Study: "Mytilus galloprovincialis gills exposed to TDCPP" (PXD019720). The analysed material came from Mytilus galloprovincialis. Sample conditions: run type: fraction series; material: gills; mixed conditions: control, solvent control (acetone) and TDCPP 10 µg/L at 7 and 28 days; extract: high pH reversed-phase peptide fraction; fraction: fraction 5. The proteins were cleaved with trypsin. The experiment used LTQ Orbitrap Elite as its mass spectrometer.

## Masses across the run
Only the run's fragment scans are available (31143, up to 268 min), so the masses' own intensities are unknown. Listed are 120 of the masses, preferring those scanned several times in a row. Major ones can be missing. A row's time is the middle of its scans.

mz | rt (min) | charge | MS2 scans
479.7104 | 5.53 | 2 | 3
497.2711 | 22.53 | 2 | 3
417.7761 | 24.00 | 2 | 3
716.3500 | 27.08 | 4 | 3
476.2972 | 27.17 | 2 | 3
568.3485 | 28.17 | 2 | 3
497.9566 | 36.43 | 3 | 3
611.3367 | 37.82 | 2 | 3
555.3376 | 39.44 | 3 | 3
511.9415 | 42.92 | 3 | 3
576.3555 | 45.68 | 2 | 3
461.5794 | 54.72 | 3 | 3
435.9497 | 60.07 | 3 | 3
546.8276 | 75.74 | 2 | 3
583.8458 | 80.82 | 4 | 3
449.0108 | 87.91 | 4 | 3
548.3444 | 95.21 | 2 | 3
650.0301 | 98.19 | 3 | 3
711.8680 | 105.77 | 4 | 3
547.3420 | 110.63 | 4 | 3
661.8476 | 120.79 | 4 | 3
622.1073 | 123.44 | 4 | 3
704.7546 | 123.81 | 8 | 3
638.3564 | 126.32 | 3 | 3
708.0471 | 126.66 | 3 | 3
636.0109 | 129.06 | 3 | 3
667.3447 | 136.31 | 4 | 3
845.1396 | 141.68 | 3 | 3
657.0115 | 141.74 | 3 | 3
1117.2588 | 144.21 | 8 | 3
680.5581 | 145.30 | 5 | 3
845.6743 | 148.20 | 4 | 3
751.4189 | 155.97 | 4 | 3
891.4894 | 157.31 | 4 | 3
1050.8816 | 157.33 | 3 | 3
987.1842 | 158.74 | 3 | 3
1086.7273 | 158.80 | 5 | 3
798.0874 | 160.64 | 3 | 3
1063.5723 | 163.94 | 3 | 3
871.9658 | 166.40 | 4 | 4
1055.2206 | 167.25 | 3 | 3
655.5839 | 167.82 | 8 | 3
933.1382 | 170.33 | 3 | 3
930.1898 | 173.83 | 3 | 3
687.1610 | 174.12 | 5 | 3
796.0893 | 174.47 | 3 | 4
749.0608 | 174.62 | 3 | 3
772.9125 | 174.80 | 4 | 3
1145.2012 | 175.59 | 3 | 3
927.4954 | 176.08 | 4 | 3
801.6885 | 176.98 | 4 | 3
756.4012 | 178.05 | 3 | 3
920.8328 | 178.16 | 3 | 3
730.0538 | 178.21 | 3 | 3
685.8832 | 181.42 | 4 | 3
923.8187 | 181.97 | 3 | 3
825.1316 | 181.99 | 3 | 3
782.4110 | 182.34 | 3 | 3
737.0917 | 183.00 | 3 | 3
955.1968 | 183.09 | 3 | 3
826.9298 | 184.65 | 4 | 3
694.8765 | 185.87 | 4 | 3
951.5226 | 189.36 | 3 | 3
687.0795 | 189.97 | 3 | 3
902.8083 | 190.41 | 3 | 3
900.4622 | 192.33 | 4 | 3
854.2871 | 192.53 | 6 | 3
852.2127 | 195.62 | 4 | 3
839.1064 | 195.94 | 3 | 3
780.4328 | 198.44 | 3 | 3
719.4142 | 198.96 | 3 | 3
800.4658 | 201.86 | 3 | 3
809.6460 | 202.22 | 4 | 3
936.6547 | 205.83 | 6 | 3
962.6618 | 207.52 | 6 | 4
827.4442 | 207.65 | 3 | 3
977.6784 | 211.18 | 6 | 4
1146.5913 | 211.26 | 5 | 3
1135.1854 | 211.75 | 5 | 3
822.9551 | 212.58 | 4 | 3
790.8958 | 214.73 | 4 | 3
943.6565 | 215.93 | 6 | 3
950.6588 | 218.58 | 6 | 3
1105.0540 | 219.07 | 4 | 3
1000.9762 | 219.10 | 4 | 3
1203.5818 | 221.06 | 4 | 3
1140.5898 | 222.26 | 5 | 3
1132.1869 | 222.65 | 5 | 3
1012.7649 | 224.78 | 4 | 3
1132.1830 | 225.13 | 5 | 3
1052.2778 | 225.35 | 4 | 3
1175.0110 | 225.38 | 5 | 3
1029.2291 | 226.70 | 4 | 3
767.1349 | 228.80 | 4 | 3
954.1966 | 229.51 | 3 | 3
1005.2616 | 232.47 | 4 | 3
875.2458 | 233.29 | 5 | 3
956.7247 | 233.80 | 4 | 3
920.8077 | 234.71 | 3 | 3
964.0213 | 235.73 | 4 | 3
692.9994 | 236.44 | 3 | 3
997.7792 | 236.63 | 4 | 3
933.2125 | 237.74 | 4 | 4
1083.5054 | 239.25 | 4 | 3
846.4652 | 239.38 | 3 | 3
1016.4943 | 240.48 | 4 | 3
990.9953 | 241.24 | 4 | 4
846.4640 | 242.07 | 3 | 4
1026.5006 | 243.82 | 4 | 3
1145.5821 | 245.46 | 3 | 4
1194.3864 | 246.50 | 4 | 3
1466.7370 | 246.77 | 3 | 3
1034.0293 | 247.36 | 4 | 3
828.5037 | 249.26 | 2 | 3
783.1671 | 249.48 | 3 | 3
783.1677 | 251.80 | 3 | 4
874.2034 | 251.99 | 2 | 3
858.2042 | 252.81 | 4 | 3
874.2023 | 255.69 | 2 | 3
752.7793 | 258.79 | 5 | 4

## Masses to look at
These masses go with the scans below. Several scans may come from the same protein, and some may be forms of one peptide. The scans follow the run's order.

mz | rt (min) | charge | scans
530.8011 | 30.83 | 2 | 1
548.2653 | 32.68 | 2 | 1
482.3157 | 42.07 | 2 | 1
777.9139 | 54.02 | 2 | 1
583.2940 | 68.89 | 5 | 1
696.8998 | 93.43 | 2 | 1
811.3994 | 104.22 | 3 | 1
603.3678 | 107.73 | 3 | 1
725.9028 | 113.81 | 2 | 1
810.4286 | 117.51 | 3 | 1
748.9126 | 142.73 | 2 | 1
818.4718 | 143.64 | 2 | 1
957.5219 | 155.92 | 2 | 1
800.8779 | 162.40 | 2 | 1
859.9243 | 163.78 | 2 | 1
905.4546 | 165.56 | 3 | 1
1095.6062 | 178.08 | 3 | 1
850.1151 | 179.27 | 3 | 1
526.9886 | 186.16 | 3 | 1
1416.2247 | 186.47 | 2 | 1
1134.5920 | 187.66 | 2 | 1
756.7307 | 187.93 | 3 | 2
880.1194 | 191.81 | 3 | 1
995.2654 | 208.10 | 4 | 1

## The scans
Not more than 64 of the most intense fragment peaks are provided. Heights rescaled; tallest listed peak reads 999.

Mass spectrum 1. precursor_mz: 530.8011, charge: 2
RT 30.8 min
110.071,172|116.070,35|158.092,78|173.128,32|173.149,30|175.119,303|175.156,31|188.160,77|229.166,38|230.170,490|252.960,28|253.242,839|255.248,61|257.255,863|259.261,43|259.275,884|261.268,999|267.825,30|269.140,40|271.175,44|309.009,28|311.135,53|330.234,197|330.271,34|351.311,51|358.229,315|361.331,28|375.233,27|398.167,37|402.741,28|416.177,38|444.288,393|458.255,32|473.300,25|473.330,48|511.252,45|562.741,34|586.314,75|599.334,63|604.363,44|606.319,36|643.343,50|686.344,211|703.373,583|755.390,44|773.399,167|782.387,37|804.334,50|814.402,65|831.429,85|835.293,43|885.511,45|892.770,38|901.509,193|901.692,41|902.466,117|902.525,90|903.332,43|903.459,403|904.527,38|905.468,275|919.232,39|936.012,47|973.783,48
Assignments: {"y1 +R": 175.12, "y3 +SI": 375.23, "y6 +GSS": 606.32, "y7 +P": 703.37, "b1 +[TMT6plex]-Q": 358.23, "b4 +PGS": 599.33, "b6 +SS": 773.40, "y1-NH3": 158.09, "y2-NH3": 271.18, "y7-NH3": 686.34, "b6-H2O": 755.39, "a1": 330.23, "int PGSSS": 416.18, "tag ion": 230.17}
ID: [TMT6plex]-QPGSSSIR (prob. 85%)
Source protein: SCO-spondin (MGAL_10B040589, A0A8B6DPQ0)

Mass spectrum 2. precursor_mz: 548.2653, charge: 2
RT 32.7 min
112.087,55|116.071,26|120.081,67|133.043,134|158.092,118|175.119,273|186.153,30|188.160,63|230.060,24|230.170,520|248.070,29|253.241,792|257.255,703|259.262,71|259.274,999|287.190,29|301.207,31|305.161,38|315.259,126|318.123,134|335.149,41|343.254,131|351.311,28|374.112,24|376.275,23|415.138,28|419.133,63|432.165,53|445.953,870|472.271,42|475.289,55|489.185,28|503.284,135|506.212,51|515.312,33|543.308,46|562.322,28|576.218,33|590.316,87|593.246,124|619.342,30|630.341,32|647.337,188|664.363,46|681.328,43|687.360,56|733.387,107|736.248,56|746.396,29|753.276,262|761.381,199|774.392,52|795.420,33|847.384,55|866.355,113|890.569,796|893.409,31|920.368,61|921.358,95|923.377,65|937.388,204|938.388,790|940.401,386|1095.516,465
Assignments: {"y1 +R": 175.12, "y2 +C[Carbamidomethyl]": 335.15, "y4 +GN": 506.21, "y5 +S": 593.25, "y6 +C[Carbamidomethyl]": 753.28, "b1 +[TMT6plex]-L": 343.25, "b2 +C[Carbamidomethyl]": 503.28, "b3 +S": 590.32, "b4 +G": 647.34, "b5 +N": 761.38, "y1-NH3": 158.09, "y2-NH3": 318.12, "y3-NH3": 432.17, "y4-NH3": 489.19, "y5-NH3": 576.22, "y6-NH3": 736.25, "a1": 315.26, "a2": 475.29, "a3": 562.32, "a4": 619.34, "a5": 733.39, "p": 1095.52, "int C[Carbamidomethyl]SGN": 419.13, "Imm-R-NH3": 112.09, "Imm-C(cam)": 133.04, "tag ion": 230.17}
ID: [TMT6plex]-LC[Carbamidomethyl]SGNC[Carbamidomethyl]R (prob. 99%)
Source protein: SCO-spondin (MGAL_10B040589, A0A8B6DPQ0)

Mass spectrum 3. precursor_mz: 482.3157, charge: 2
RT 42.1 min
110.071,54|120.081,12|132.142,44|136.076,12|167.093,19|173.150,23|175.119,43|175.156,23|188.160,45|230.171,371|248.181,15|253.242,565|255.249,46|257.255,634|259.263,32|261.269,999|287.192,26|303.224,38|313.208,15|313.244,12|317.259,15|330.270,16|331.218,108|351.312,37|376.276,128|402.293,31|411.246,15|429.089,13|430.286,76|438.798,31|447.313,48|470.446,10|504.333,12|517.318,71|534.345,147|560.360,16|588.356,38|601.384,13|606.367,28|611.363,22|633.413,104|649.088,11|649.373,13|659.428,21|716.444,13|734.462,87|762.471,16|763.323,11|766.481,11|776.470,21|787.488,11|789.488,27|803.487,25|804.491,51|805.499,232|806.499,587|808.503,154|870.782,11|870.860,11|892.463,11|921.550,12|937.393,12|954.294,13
Assignments: nothing assigned
ID: unknown

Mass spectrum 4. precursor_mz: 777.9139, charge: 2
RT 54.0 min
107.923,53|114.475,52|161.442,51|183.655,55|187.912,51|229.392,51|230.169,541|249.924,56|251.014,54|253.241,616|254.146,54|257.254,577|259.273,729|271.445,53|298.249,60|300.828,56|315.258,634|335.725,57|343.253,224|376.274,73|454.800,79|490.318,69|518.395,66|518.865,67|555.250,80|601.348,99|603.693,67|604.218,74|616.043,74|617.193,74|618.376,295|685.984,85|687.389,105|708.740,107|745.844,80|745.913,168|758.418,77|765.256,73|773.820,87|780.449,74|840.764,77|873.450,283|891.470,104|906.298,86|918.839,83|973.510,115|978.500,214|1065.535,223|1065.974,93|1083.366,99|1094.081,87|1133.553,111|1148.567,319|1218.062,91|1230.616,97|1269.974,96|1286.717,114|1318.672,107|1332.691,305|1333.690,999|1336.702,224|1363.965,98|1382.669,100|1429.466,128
Assignments: {"y1 +K[TMT6plex]": 376.27, "y2 +N": 490.32, "y3 +Q": 618.38, "y6 +SAD": 891.47, "y7 +S": 978.50, "y8 +S": 1065.54, "b1 +[TMT6plex]-I": 343.25, "y3-NH3": 601.35, "y9-CH4SO": 1148.57, "b5-CH4SO": 687.39, "b6-CH4SO": 758.42, "b7-CH4SO": 873.45, "a1": 315.26, "p-CH4SO^2": 745.91, "tag ion": 230.17}
ID: [TMT6plex]-IM[Oxidation]SSSADQNK[TMT6plex] (prob. 99%)
Source protein: SCO-spondin (MGAL_10B040589, A0A8B6DPQ0)

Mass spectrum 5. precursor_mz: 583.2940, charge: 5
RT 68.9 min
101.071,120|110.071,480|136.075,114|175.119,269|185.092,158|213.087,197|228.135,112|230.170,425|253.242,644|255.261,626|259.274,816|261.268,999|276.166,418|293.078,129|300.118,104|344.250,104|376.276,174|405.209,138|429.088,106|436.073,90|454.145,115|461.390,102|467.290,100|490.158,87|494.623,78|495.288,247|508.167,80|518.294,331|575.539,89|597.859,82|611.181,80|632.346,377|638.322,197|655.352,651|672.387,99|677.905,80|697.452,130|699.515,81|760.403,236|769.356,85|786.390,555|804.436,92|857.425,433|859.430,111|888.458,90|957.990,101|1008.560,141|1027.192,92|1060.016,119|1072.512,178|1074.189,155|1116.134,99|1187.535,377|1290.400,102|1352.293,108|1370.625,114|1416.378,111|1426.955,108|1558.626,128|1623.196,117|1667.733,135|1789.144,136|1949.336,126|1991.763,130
Assignments: {"y1 +R": 175.12, "y2 +T": 276.17, "y3 +E": 405.21, "y4 +L": 518.29, "y5 +H": 655.35, "y6 +M": 786.39, "y7 +A": 857.43, "y9 +SQ": 1072.51, "y10 +D": 1187.54, "b2 +[TMT6plex]-HQ": 495.29, "b3 +H": 632.35, "b4 +Q": 760.40, "b5 +Q": 888.46, "y5-NH3": 638.32, "y6-NH3": 769.36, "a2": 467.29, "int PDS": 300.12, "Imm-Q": 101.07, "Imm-H": 110.07, "tag ion": 230.17}
ID: [TMT6plex]-HQHQQTAINLNNPDSQAMHLETR (prob. 98%)
Source protein: Eukaryotic translation initiation factor 3 subunit A (MGAL_10B047468, A0A8B6EYI6)

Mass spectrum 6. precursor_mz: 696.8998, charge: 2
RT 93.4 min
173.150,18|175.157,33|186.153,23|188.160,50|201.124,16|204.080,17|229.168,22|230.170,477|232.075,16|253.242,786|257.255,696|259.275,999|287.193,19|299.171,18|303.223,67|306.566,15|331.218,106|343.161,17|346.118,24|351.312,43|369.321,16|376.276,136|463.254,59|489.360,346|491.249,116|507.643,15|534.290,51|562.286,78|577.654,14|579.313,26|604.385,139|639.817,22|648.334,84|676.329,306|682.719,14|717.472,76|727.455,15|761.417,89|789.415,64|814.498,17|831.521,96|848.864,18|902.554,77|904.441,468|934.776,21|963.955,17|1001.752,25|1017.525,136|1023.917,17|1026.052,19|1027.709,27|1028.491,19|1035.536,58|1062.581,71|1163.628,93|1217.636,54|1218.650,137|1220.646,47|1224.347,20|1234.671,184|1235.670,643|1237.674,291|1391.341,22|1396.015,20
Assignments: {"y1 +K[TMT6plex]": 376.28, "y2 +L": 489.36, "y3 +D": 604.39, "y4 +I": 717.47, "y5 +N": 831.52, "y6 +A": 902.55, "y7 +C[Carbamidomethyl]": 1062.58, "b1 +[TMT6plex]-T": 331.22, "b2 +C[Carbamidomethyl]": 491.25, "b3 +A": 562.29, "b4 +N": 676.33, "b5 +I": 789.42, "b6 +D": 904.44, "b7 +L": 1017.53, "a1": 303.22, "a2": 463.25, "a3": 534.29, "a4": 648.33, "a5": 761.42, "int ANI": 299.17, "int NID": 343.16, "int C[Carbamidomethyl]AN": 346.12, "tag ion": 230.17}
ID: [TMT6plex]-TC[Carbamidomethyl]ANIDLK[TMT6plex] (prob. 99%)
Source protein: SCO-spondin (MGAL_10B040589, A0A8B6DPQ0)

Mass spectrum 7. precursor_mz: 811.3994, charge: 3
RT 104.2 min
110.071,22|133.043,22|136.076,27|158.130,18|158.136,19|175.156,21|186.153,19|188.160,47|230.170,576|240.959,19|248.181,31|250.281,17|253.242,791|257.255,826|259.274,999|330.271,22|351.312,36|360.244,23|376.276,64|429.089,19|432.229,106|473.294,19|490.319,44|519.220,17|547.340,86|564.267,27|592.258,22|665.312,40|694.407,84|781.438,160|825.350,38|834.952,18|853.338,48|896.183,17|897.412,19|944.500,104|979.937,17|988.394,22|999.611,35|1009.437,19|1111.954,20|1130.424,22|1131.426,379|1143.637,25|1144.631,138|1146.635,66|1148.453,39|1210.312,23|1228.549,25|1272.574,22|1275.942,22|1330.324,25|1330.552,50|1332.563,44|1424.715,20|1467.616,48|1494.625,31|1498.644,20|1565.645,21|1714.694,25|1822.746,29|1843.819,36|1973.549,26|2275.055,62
Assignments: {"y1 +K[TMT6plex]": 376.28, "y2 +N": 490.32, "y3 +G": 547.34, "y4 +F": 694.41, "y5 +S": 781.44, "y6 +Y": 944.50, "b2 +[TMT6plex]-SD": 432.23, "b3 +C[Carbamidomethyl]": 592.26, "b5 +TC[Carbamidomethyl]": 853.34, "b7 +YD": 1131.43, "y2-NH3": 473.29, "a3": 564.27, "Imm-C(cam)": 133.04, "Imm-Y": 136.08, "tag ion": 230.17}
ID: [TMT6plex]-SDC[Carbamidomethyl]TC[Carbamidomethyl]YDK[TMT6plex]YSFGNK[TMT6plex] (prob. 99%)
Source protein: SCO-spondin (MGAL_10B040589, A0A8B6DPQ0)

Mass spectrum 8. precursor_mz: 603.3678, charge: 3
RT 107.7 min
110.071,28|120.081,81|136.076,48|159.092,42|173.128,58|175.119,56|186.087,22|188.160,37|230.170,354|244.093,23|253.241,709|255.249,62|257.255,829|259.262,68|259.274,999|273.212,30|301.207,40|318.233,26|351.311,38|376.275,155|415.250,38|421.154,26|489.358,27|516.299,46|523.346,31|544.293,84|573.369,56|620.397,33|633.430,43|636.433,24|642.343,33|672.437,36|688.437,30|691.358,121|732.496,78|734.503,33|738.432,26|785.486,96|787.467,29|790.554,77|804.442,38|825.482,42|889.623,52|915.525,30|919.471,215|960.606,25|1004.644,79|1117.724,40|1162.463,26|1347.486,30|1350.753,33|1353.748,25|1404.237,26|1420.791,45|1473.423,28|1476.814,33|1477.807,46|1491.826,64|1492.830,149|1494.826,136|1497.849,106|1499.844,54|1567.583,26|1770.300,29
Assignments: {"y1 +K[TMT6plex]": 376.28, "y3 +GK[TMT6plex]": 790.55, "y4 +V": 889.62, "y5 +D": 1004.64, "y6 +I": 1117.72, "b1 +[TMT6plex]-A": 301.21, "b2 +N": 415.25, "b3 +E": 544.29, "b4 +F": 691.36, "b5 +I": 804.44, "b6 +D": 919.47, "a1": 273.21, "a3": 516.30, "Imm-F": 120.08, "tag ion": 230.17}
ID: [TMT6plex]-ANEFIDVGK[TMT6plex]K[TMT6plex] (prob. 99%)
Source protein: Eukaryotic translation initiation factor 3 subunit A (MGAL_10B047468, A0A8B6EYI6)

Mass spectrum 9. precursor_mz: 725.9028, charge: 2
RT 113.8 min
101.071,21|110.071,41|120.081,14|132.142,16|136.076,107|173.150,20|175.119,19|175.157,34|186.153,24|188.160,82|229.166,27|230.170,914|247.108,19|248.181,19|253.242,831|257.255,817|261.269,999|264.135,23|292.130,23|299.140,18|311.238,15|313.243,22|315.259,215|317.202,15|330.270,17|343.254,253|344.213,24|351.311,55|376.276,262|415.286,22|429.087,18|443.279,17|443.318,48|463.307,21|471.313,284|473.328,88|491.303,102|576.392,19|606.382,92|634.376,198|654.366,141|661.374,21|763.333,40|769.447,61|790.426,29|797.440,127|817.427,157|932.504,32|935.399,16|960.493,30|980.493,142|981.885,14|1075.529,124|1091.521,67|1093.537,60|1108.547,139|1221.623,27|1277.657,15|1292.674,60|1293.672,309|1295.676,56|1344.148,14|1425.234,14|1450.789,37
Assignments: {"y1 +K[TMT6plex]": 376.28, "y2 +D": 491.30, "y3 +Y": 654.37, "y4 +Y": 817.43, "y5 +Y": 980.49, "y6 +Q": 1108.55, "b1 +[TMT6plex]-I": 343.25, "b2 +Q": 471.31, "b3 +Y": 634.38, "b4 +Y": 797.44, "b6 +YD": 1075.53, "y6-NH3": 1091.52, "a1": 315.26, "a2": 443.32, "a3": 606.38, "a4": 769.45, "p": 1450.79, "Imm-Q": 101.07, "Imm-Y": 136.08, "tag ion": 230.17}
ID: [TMT6plex]-IQYYYDK[TMT6plex] (prob. 99%)
Source protein: SCO-spondin (MGAL_10B040589, A0A8B6DPQ0)

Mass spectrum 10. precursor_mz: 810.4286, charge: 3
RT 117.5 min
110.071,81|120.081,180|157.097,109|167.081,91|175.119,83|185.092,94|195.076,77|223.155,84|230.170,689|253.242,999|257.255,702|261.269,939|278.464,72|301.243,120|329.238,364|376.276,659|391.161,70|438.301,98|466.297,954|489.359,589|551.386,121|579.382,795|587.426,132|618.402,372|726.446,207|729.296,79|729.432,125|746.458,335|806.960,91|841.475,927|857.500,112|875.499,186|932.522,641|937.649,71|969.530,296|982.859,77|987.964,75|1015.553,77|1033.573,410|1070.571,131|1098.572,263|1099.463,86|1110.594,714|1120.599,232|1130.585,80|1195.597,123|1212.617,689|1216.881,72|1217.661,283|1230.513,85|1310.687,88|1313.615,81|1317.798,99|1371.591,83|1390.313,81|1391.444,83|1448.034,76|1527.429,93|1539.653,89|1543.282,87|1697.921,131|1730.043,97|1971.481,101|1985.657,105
Assignments: {"y1 +K[TMT6plex]": 376.28, "y2 +L": 489.36, "y3 +E": 618.40, "y4 +Q": 746.46, "y5 +E": 875.50, "y6 +G": 932.52, "y7 +T": 1033.57, "y8 +S": 1120.60, "y9 +P": 1217.66, "b1 +[TMT6plex]-V": 329.24, "b2 +H": 466.30, "b3 +I": 579.38, "b4 +F": 726.45, "b5 +D": 841.48, "b6 +Q": 969.53, "b7 +E": 1098.57, "b8 +N": 1212.62, "y4-NH3": 729.43, "y5-H2O": 857.50, "y7-H2O": 1015.55, "b8-NH3": 1195.60, "a1": 301.24, "a2": 438.30, "a3": 551.39, "int PS-CO": 157.10, "int PS-H2O": 167.08, "int PS": 185.09, "int FDQ": 391.16, "Imm-H": 110.07, "Imm-F": 120.08, "tag ion": 230.17}
ID: [TMT6plex]-VHIFDQENPSTGEQELK[TMT6plex] (prob. 99%)
Source protein: SCO-spondin (MGAL_10B040589, A0A8B6DPQ0)

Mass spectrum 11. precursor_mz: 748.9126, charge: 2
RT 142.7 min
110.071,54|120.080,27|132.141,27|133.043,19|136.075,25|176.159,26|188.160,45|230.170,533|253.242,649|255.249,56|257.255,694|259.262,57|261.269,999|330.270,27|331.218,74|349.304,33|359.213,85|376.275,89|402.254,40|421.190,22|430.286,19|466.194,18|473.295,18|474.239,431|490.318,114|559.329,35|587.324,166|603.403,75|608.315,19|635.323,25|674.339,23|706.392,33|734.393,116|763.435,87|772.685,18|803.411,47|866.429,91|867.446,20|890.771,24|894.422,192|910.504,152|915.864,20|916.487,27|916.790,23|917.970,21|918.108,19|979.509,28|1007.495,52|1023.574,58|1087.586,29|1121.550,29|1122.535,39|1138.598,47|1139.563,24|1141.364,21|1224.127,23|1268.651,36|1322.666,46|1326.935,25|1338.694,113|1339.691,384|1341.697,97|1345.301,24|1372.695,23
Assignments: {"y1 +K[TMT6plex]": 376.28, "y2 +N": 490.32, "y3 +L": 603.40, "y4 +C[Carbamidomethyl]": 763.44, "y5 +F": 910.50, "b1 +[TMT6plex]-E": 359.21, "b2 +D": 474.24, "b3 +I": 587.32, "b4 +F": 734.39, "b5 +C[Carbamidomethyl]": 894.42, "b7 +LN": 1121.55, "y2-NH3": 473.30, "a1": 331.22, "a3": 559.33, "a4": 706.39, "a5": 866.43, "int IFC[Carbamidomethyl]": 421.19, "Imm-F": 120.08, "Imm-C(cam)": 133.04, "tag ion": 230.17}
ID: [TMT6plex]-EDIFC[Carbamidomethyl]LNK[TMT6plex] (prob. 99%)
Source protein: SCO-spondin (MGAL_10B040589, A0A8B6DPQ0)

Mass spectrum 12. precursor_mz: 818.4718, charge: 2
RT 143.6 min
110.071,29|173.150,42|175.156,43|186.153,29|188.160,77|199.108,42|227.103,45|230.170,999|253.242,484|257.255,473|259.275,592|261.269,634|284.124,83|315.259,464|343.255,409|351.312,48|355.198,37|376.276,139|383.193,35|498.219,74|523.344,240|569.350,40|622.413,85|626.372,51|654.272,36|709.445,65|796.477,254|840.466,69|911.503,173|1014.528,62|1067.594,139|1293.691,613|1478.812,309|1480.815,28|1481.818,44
Assignments: {"y1 +K[TMT6plex]": 376.28, "y2 +F": 523.34, "y3 +V": 622.41, "y4 +S": 709.45, "y5 +S": 796.48, "y6 +D": 911.50, "y8 +GV": 1067.59, "y10 +PE": 1293.69, "b1 +[TMT6plex]-L": 343.26, "b3 +PE": 569.35, "b4 +G": 626.37, "b6 +VD": 840.47, "b8 +SS": 1014.53, "a1": 315.26, "int PE-CO": 199.11, "int PE": 227.10, "int PEG": 284.12, "int PEGV": 383.19, "int PEGVD": 498.22, "tag ion": 230.17}
ID: [TMT6plex]-LPEGVDSSVFK[TMT6plex] (prob. 99%)
Source protein: SCO-spondin (MGAL_10B040589, A0A8B6DPQ0)

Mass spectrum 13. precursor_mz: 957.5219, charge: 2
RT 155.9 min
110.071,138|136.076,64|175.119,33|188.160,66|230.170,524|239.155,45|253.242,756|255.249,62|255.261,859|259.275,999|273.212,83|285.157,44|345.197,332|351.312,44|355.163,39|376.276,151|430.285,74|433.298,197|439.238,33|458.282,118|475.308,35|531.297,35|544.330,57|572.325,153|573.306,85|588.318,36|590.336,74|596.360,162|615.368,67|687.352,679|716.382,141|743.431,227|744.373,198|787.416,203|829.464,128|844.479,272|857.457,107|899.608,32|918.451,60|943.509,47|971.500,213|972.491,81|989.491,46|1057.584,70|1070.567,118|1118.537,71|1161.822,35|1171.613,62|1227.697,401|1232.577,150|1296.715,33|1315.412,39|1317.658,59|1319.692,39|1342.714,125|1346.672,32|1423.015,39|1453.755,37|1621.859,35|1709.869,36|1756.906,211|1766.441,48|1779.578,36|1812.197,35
Assignments: {"y1 +K[TMT6plex]": 376.28, "y2 +G": 433.30, "y3 +Y": 596.36, "y4 +F": 743.43, "y5 +T": 844.48, "y7 +NV": 1057.58, "y9 +GI": 1227.70, "y10 +N[Deamidated]": 1342.71, "b1 +[TMT6plex]-D": 345.20, "b2 +L": 458.28, "b3 +N": 572.33, "b4 +N[Deamidated]": 687.35, "b5 +G": 744.37, "b6 +I": 857.46, "b7 +N": 971.50, "b8 +V": 1070.57, "b9 +T": 1171.61, "a2": 430.29, "a3": 544.33, "a5": 716.38, "a6": 829.46, "a7": 943.51, "int GIN": 285.16, "Imm-Y": 136.08, "tag ion": 230.17}
ID: [TMT6plex]-DLNN[Deamidated]GINVTFYGK[TMT6plex] (prob. 99%)
Source protein: EF-hand domain-containing protein 1 (MGAL_10B034900, A0A8B6DR40)

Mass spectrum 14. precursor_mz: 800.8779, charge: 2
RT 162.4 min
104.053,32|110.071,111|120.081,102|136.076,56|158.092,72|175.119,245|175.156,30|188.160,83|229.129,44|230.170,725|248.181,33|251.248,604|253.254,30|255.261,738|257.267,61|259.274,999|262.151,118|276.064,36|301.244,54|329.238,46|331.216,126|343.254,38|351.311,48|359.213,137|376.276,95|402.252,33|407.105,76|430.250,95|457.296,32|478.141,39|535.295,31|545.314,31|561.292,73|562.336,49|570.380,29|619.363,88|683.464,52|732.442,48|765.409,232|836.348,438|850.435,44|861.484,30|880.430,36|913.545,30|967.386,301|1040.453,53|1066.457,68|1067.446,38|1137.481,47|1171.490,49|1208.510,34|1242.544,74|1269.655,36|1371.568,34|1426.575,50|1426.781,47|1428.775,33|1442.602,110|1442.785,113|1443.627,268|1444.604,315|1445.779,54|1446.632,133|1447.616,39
Assignments: {"y1 +R": 175.12, "y5": 535.30, "y7 +MV": 765.41, "y8 +D": 880.43, "y9 +C[Carbamidomethyl]": 1040.45, "y10 +M": 1171.49, "y11 +A": 1242.54, "b1 +[TMT6plex]-E": 359.21, "b2 +A": 430.25, "b3 +M": 561.29, "b5 +C[Carbamidomethyl]D": 836.35, "b6 +M": 967.39, "b7 +V": 1066.46, "b8 +A": 1137.48, "b9 +A": 1208.51, "y1-NH3": 158.09, "y2-NH3": 229.13, "a1": 331.22, "a2": 402.25, "int MC[Carbamidomethyl]D": 407.11, "int AMC[Carbamidomethyl]D": 478.14, "Imm-M": 104.05, "Imm-F": 120.08, "tag ion": 230.17}
ID: [TMT6plex]-EAMC[Carbamidomethyl]DMVAAFAR (prob. 99%)
Source protein: SCO-spondin (MGAL_10B040589, A0A8B6DPQ0)

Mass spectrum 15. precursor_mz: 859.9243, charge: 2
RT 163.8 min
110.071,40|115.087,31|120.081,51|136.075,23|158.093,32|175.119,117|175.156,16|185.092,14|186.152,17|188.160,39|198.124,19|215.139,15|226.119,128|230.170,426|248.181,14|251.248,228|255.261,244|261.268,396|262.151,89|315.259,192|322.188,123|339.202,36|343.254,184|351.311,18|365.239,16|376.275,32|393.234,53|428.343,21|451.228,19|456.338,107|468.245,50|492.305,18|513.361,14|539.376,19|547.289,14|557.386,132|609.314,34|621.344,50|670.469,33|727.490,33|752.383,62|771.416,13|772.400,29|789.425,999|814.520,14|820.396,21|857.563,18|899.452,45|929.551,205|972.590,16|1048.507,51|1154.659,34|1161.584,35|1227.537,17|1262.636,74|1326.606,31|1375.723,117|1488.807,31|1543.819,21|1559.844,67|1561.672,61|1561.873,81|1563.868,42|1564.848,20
Assignments: {"y1 +R": 175.12, "y2 +S": 262.15, "y7": 820.40, "y10 +EMF": 1227.54, "y11 +V": 1326.61, "b1 +[TMT6plex]-Y": 393.23, "b2 +V": 492.31, "b3 +E": 621.34, "b4 +M": 752.38, "b5 +F": 899.45, "y1-NH3": 158.09, "a1": 365.24, "Imm-F": 120.08, "Imm-Y": 136.08, "tag ion": 230.17}
ID: [TMT6plex]-YVEMFPQFADSR (prob. 90%)
Source protein: Alpha-soluble NSF attachment protein (MGAL_10B080454, A0A8B6BFS9)

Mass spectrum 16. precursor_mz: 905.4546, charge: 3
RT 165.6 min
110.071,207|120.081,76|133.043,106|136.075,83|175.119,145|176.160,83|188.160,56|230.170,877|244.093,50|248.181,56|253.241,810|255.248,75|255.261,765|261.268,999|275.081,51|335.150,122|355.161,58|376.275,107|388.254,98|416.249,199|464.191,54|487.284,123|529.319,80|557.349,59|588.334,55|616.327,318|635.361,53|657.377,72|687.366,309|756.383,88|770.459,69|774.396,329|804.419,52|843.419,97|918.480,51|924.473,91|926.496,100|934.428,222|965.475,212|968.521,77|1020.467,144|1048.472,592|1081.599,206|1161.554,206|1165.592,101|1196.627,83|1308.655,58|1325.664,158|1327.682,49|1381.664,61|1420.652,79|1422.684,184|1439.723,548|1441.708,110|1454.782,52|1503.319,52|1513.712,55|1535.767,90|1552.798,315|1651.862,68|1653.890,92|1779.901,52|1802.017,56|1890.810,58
Assignments: {"y1 +R": 175.12, "y2 +C[Carbamidomethyl]": 335.15, "y3 +E": 464.19, "y5 +FK[TMT6plex]": 968.52, "y6 +L": 1081.60, "y7 +D": 1196.63, "y8 +E": 1325.66, "y9 +N": 1439.72, "y10 +I": 1552.80, "b1 +[TMT6plex]-W": 416.25, "b2 +A": 487.28, "b3 +E": 616.33, "b4 +A": 687.37, "b5 +S": 774.40, "b6 +C[Carbamidomethyl]": 934.43, "b7 +N": 1048.47, "b8 +I": 1161.55, "y4-NH3": 804.42, "y8-NH3": 1308.66, "y9-NH3": 1422.68, "y10-NH3": 1535.77, "b5-H2O": 756.38, "a1": 388.25, "a3": 588.33, "int NE": 244.09, "int C[Carbamidomethyl]N": 275.08, "Imm-F": 120.08, "Imm-C(cam)": 133.04, "tag ion": 230.17}
ID: [TMT6plex]-WAEASC[Carbamidomethyl]NIINEDLFK[TMT6plex]EC[Carbamidomethyl]R picked at isotope +1 (prob. 99%)
Source protein: SCO-spondin (MGAL_10B040589, A0A8B6DPQ0)

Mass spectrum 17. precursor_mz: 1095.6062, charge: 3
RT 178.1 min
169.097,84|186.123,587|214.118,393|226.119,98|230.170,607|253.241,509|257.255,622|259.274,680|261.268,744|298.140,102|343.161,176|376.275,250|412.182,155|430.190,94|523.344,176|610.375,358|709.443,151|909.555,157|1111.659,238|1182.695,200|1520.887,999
Assignments: {"y1 +K[TMT6plex]": 376.28, "y2 +F": 523.34, "y3 +S": 610.38, "y4 +V": 709.44, "y6 +SL": 909.56, "y8 +TT": 1111.66, "y9 +A": 1182.70, "y12 +PQL": 1520.89, "b2 +NV": 214.12, "b3 +E": 343.16, "b4 +S": 430.19, "b4-H2O": 412.18, "a2": 186.12, "int PQ": 226.12, "tag ion": 230.17}
ID: NVESVTLEVEGYSK[TMT6plex]PQLATTSLVSFK[TMT6plex] (prob. 90%)
Source protein: SCO-spondin (MGAL_10B040589, A0A8B6DPQ0)

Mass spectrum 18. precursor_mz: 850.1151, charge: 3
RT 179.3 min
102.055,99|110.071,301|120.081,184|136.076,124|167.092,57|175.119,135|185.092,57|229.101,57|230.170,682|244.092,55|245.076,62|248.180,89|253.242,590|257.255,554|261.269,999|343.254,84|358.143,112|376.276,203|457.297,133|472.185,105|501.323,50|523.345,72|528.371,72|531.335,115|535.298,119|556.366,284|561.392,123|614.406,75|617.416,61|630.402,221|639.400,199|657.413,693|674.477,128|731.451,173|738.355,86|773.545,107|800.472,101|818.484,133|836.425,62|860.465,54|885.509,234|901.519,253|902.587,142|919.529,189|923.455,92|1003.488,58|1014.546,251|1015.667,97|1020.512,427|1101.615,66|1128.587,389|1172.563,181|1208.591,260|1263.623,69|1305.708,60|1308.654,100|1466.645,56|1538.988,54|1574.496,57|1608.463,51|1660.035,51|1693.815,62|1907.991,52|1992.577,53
Assignments: {"y1 +R": 175.12, "y4 +VNF": 535.30, "y7 +VSD": 836.43, "y8 +S": 923.46, "y9 +P": 1020.51, "y11 +ST": 1208.59, "b1 +[TMT6plex]-I": 343.25, "b2 +N": 457.30, "b3 +V": 556.37, "b4 +T": 657.41, "b6 +PM": 885.51, "b7 +E": 1014.55, "b8 +N": 1128.59, "y9-NH3": 1003.49, "b4-H2O": 639.40, "a3": 528.37, "int PME": 358.14, "int PMEN": 472.19, "Imm-E": 102.06, "Imm-F": 120.08, "tag ion": 230.17}
ID: [TMT6plex]-INVTPMENIVSTPSVSDVNFR (prob. 99%)
Source protein: SCO-spondin (MGAL_10B040589, A0A8B6DPQ0)

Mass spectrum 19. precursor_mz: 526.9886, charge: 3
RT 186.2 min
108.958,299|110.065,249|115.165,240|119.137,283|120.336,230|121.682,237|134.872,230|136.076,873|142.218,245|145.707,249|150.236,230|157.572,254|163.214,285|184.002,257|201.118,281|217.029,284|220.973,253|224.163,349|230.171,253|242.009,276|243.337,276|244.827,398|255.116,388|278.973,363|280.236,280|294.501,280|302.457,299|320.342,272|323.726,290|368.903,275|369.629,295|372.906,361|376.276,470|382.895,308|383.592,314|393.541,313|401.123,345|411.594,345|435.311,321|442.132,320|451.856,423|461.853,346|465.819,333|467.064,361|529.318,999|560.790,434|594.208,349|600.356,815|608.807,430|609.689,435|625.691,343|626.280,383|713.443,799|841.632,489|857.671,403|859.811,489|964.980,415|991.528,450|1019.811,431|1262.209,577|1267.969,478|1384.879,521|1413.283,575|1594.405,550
Assignments: {"y1 +K[TMT6plex]": 376.28, "b3 +[TMT6plex]-ALD": 529.32, "b4 +A": 600.36, "b5 +L": 713.44, "b7 +YD": 991.53, "Imm-Y": 136.08, "tag ion": 230.17}
ID: [TMT6plex]-ALDALYDVIK[TMT6plex] (prob. 95%)
Source protein: Eukaryotic translation initiation factor 3 subunit A (MGAL_10B047468, A0A8B6EYI6)

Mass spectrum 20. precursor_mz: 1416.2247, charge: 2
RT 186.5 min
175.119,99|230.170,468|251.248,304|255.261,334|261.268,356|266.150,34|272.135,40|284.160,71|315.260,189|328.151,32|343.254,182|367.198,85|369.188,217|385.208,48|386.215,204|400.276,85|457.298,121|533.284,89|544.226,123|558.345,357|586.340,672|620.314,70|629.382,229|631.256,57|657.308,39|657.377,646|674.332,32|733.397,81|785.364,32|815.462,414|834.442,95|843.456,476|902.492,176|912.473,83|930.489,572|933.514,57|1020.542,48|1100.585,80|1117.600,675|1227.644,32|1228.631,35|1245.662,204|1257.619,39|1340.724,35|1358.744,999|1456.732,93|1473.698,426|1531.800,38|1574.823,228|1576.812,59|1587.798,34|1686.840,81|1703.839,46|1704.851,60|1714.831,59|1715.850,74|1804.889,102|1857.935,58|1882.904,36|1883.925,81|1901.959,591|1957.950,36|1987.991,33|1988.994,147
Assignments: {"y1 +R": 175.12, "y3 +PN": 386.22, "y4 +F": 533.28, "y5 +S": 620.31, "y6 +I": 733.40, "y7 +T": 834.44, "y8 +V": 933.51, "y9 +S": 1020.54, "y10 +P": 1117.60, "y11 +Q": 1245.66, "y12 +L": 1358.74, "y14 +TD": 1574.82, "y17 +PTE": 1901.96, "y18 +S": 1988.99, "b1 +[TMT6plex]-L": 343.25, "b2 +G": 400.28, "b3 +G": 457.30, "b4 +E": 586.34, "b5 +A": 657.38, "b6 +W": 843.46, "b7 +S": 930.49, "b12": 1473.70, "y2-NH3": 272.14, "y3-NH3": 369.19, "y11-H2O": 1227.64, "y11-NH3": 1228.63, "y12-H2O": 1340.72, "y13-NH3": 1456.73, "y15-NH3": 1686.84, "b7-H2O": 912.47, "a1": 315.26, "a4": 558.35, "a5": 629.38, "a6": 815.46, "a7": 902.49, "int PSV-H2O": 266.15, "int PSV": 284.16, "int PTE": 328.15, "int PSVT": 385.21, "int PTETD": 544.23, "int PTETDL": 657.31, "tag ion": 230.17}
ID: [TMT6plex]-LGGEAWSPTETDLQPSVTISFPNR (prob. 99%)
Source protein: SCO-spondin (MGAL_10B040589, A0A8B6DPQ0)

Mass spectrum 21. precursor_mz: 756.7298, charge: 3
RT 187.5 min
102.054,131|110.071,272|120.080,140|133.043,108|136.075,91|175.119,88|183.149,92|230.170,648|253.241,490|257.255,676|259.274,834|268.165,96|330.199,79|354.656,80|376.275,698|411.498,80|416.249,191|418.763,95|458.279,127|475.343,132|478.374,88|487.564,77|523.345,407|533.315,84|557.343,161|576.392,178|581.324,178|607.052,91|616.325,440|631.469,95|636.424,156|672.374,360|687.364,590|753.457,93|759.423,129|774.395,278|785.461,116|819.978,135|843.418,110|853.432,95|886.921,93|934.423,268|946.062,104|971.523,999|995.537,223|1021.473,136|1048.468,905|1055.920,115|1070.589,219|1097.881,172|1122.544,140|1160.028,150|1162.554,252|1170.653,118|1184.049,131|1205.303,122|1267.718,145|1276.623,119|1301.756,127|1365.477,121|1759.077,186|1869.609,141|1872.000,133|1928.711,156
Assignments: {"y1 +K[TMT6plex]": 376.28, "y2 +F": 523.35, "y3 +L": 636.42, "b1 +[TMT6plex]-W": 416.25, "b3 +AE": 616.33, "b4 +A": 687.36, "b5 +S": 774.40, "b6 +C[Carbamidomethyl]": 934.42, "b7 +N": 1048.47, "Imm-E": 102.05, "Imm-F": 120.08, "Imm-C(cam)": 133.04, "tag ion": 230.17}
ID: [TMT6plex]-WAEASC[Carbamidomethyl]NIINEDLFK[TMT6plex] (prob. 99%)
Source protein: SCO-spondin (MGAL_10B040589, A0A8B6DPQ0)

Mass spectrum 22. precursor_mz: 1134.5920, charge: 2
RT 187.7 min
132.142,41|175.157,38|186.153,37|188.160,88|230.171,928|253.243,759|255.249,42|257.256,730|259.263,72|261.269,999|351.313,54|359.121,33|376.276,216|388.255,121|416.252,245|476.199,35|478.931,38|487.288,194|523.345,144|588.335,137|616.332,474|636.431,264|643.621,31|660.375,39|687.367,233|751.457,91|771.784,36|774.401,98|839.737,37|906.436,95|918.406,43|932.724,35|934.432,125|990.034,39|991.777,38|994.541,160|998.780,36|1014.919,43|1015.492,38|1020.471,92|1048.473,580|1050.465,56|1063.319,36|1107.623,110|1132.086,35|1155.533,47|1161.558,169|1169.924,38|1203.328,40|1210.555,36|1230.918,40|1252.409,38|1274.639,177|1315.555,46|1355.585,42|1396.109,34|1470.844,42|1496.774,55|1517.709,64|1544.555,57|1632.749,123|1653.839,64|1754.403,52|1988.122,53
Same neutral mass as scan 21, at another charge and at about the same time. The peaks in common include that scan's b3, b4, b5, b6, b7, y1, y2 and y3.
Assignments: {"y1 +K[TMT6plex]": 376.28, "y2 +F": 523.35, "y3 +L": 636.43, "y4 +D": 751.46, "y6 +NE": 994.54, "y7 +I": 1107.62, "b1 +[TMT6plex]-W": 416.25, "b2 +A": 487.29, "b3 +E": 616.33, "b4 +A": 687.37, "b5 +S": 774.40, "b6 +C[Carbamidomethyl]": 934.43, "b7 +N": 1048.47, "b8 +I": 1161.56, "b9 +I": 1274.64, "b11 +NE": 1517.71, "b12 +D": 1632.75, "a1": 388.26, "a3": 588.34, "a6": 906.44, "a7": 1020.47, "int NED": 359.12, "tag ion": 230.17}
ID: [TMT6plex]-WAEASC[Carbamidomethyl]NIINEDLFK[TMT6plex] (prob. 99%)
Source protein: SCO-spondin (MGAL_10B040589, A0A8B6DPQ0)

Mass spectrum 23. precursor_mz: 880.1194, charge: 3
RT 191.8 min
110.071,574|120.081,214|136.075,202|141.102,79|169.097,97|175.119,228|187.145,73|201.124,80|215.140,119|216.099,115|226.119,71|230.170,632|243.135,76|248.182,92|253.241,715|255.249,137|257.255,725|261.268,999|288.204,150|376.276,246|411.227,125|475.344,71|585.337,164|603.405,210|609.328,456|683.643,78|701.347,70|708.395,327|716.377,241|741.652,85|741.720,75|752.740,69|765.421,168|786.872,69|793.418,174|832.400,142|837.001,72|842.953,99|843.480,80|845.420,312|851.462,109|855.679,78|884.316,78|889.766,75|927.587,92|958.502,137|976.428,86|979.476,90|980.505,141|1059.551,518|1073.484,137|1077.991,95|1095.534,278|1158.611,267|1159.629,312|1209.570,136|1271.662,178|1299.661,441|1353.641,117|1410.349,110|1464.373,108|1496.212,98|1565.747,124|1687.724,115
Assignments: {"y1 +R": 175.12, "y2 +I": 288.20, "y5 +PAE": 585.34, "y6 +M": 716.38, "y7 +E": 845.42, "y8 +I": 958.50, "y9 +T": 1059.55, "y10 +V": 1158.61, "b3 +[TMT6plex]-MTF": 609.33, "b4 +V": 708.40, "b5 +G": 765.42, "b7 +NT": 980.51, "b8 +D": 1095.53, "b9 +N": 1209.57, "int PAEI": 411.23, "Imm-F": 120.08, "tag ion": 230.17}
ID: [TMT6plex]-MTFVGNTDNTGIVTIEMPAEIR (prob. 99%)
Source protein: SCO-spondin (MGAL_10B040589, A0A8B6DPQ0)

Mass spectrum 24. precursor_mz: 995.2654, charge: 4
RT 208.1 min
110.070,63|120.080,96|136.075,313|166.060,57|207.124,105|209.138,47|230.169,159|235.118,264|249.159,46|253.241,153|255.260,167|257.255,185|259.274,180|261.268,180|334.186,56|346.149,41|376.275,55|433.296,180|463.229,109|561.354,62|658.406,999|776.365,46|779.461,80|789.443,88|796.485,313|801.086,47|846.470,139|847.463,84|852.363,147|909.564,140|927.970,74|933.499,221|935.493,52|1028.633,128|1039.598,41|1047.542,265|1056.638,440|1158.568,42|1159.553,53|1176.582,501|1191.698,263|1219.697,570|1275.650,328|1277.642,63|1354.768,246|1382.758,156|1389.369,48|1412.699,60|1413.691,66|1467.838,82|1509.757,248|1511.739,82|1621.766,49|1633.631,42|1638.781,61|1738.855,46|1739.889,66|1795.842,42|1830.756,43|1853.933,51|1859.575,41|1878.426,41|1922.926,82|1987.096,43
Assignments: {"y1 +K[TMT6plex]": 376.28, "y2 +G": 433.30, "y3 +Q": 561.35, "y4 +P": 658.41, "y5 +M": 789.44, "y6 +G": 846.47, "y7 +S": 933.50, "y8 +N": 1047.54, "y9 +E": 1176.58, "y10 +V": 1275.65, "y11 +H": 1412.70, "y12 +P": 1509.76, "y13 +E": 1638.78, "b5": 796.49, "b6 +I": 909.56, "b7 +F": 1056.64, "b8 +Y": 1219.70, "b9 +Y": 1382.76, "b12 +LED": 1739.89, "b13^2 +D": 927.97, "y9-H2O": 1158.57, "y9-NH3": 1159.55, "y13-NH3": 1621.77, "y29-NH3^2": 1738.86, "b5-NH3": 779.46, "b7-NH3": 1039.60, "a8": 1191.70, "a9": 1354.77, "int PH-CO": 207.12, "int PH": 235.12, "int PHV": 334.19, "int VEPH": 463.23, "Imm-H": 110.07, "Imm-F": 120.08, "Imm-Y": 136.08, "tag ion": 230.17, "y11 isotope": 1413.69}
ID: [TMT6plex]-VRPVDIFYYLEDDSISVVEPHVENSGMPQGK[TMT6plex] (prob. 99%)
Source protein: EF-hand domain-containing protein 1 (MGAL_10B034900, A0A8B6DR40)

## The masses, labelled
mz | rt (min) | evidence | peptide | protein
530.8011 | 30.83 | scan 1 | [TMT6plex]-QPGSSSIR | SCO-spondin (A0A8B6DPQ0)
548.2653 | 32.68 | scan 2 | [TMT6plex]-LC[Carbamidomethyl]SGNC[Carbamidomethyl]R | SCO-spondin (A0A8B6DPQ0)
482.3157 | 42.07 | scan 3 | unknown | -
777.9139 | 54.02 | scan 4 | [TMT6plex]-IM[Oxidation]SSSADQNK[TMT6plex] | SCO-spondin (A0A8B6DPQ0)
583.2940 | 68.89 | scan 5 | [TMT6plex]-HQHQQTAINLNNPDSQAMHLETR | Eukaryotic translation initiation factor 3 subunit A (A0A8B6EYI6)
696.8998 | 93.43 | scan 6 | [TMT6plex]-TC[Carbamidomethyl]ANIDLK[TMT6plex] | SCO-spondin (A0A8B6DPQ0)
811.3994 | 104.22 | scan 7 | [TMT6plex]-SDC[Carbamidomethyl]TC[Carbamidomethyl]YDK[TMT6plex]YSFGNK[TMT6plex] | SCO-spondin (A0A8B6DPQ0)
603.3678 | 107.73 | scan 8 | [TMT6plex]-ANEFIDVGK[TMT6plex]K[TMT6plex] | Eukaryotic translation initiation factor 3 subunit A (A0A8B6EYI6)
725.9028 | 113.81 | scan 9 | [TMT6plex]-IQYYYDK[TMT6plex] | SCO-spondin (A0A8B6DPQ0)
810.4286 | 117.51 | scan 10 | [TMT6plex]-VHIFDQENPSTGEQELK[TMT6plex] | SCO-spondin (A0A8B6DPQ0)
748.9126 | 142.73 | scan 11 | [TMT6plex]-EDIFC[Carbamidomethyl]LNK[TMT6plex] | SCO-spondin (A0A8B6DPQ0)
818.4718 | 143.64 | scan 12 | [TMT6plex]-LPEGVDSSVFK[TMT6plex] | SCO-spondin (A0A8B6DPQ0)
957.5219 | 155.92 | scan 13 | [TMT6plex]-DLNN[Deamidated]GINVTFYGK[TMT6plex] | EF-hand domain-containing protein 1 (A0A8B6DR40)
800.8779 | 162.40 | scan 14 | [TMT6plex]-EAMC[Carbamidomethyl]DMVAAFAR | SCO-spondin (A0A8B6DPQ0)
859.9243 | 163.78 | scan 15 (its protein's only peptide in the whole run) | [TMT6plex]-YVEMFPQFADSR | Alpha-soluble NSF attachment protein (A0A8B6BFS9) (rests on one peptide)
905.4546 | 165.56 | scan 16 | [TMT6plex]-WAEASC[Carbamidomethyl]NIINEDLFK[TMT6plex]EC[Carbamidomethyl]R picked at isotope +1 | SCO-spondin (A0A8B6DPQ0)
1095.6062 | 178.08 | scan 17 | NVESVTLEVEGYSK[TMT6plex]PQLATTSLVSFK[TMT6plex] | SCO-spondin (A0A8B6DPQ0)
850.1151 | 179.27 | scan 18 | [TMT6plex]-INVTPMENIVSTPSVSDVNFR | SCO-spondin (A0A8B6DPQ0)
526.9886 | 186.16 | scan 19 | [TMT6plex]-ALDALYDVIK[TMT6plex] | Eukaryotic translation initiation factor 3 subunit A (A0A8B6EYI6)
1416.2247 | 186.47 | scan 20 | [TMT6plex]-LGGEAWSPTETDLQPSVTISFPNR | SCO-spondin (A0A8B6DPQ0)
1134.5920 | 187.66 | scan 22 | [TMT6plex]-WAEASC[Carbamidomethyl]NIINEDLFK[TMT6plex] | SCO-spondin (A0A8B6DPQ0)
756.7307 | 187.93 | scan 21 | [TMT6plex]-WAEASC[Carbamidomethyl]NIINEDLFK[TMT6plex] | SCO-spondin (A0A8B6DPQ0)
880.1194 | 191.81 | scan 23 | [TMT6plex]-MTFVGNTDNTGIVTIEMPAEIR | SCO-spondin (A0A8B6DPQ0)
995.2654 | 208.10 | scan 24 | [TMT6plex]-VRPVDIFYYLEDDSISVVEPHVENSGMPQGK[TMT6plex] | EF-hand domain-containing protein 1 (A0A8B6DR40)

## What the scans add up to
- Scans 1, 2, 4, 6, 7, 9, 10, 11, 12, 14, 16, 17, 18, 20, 21, 22 and 23: 16 peptides of SCO-spondin (MGAL_10B040589, A0A8B6DPQ0). These scans cover residues 84-93, 654-661, 678-694, 832-838, 853-864, 905-911, 946-959, 1011-1018, 1283-1300, 2222-2229, 2368-2404, 2644-2667, 2708-2729 and 3755-3775 of its 4032 residues.
- Scans 5, 8 and 19: 3 peptides of Eukaryotic translation initiation factor 3 subunit A (MGAL_10B047468, A0A8B6EYI6). These scans cover residues 15-24, 27-36 and 211-233 of its 921 residues.
- Scans 13 and 24: 2 peptides of EF-hand domain-containing protein 1 (MGAL_10B034900, A0A8B6DR40). These scans cover residues 1267-1297 and 1317-1329 of its 1794 residues.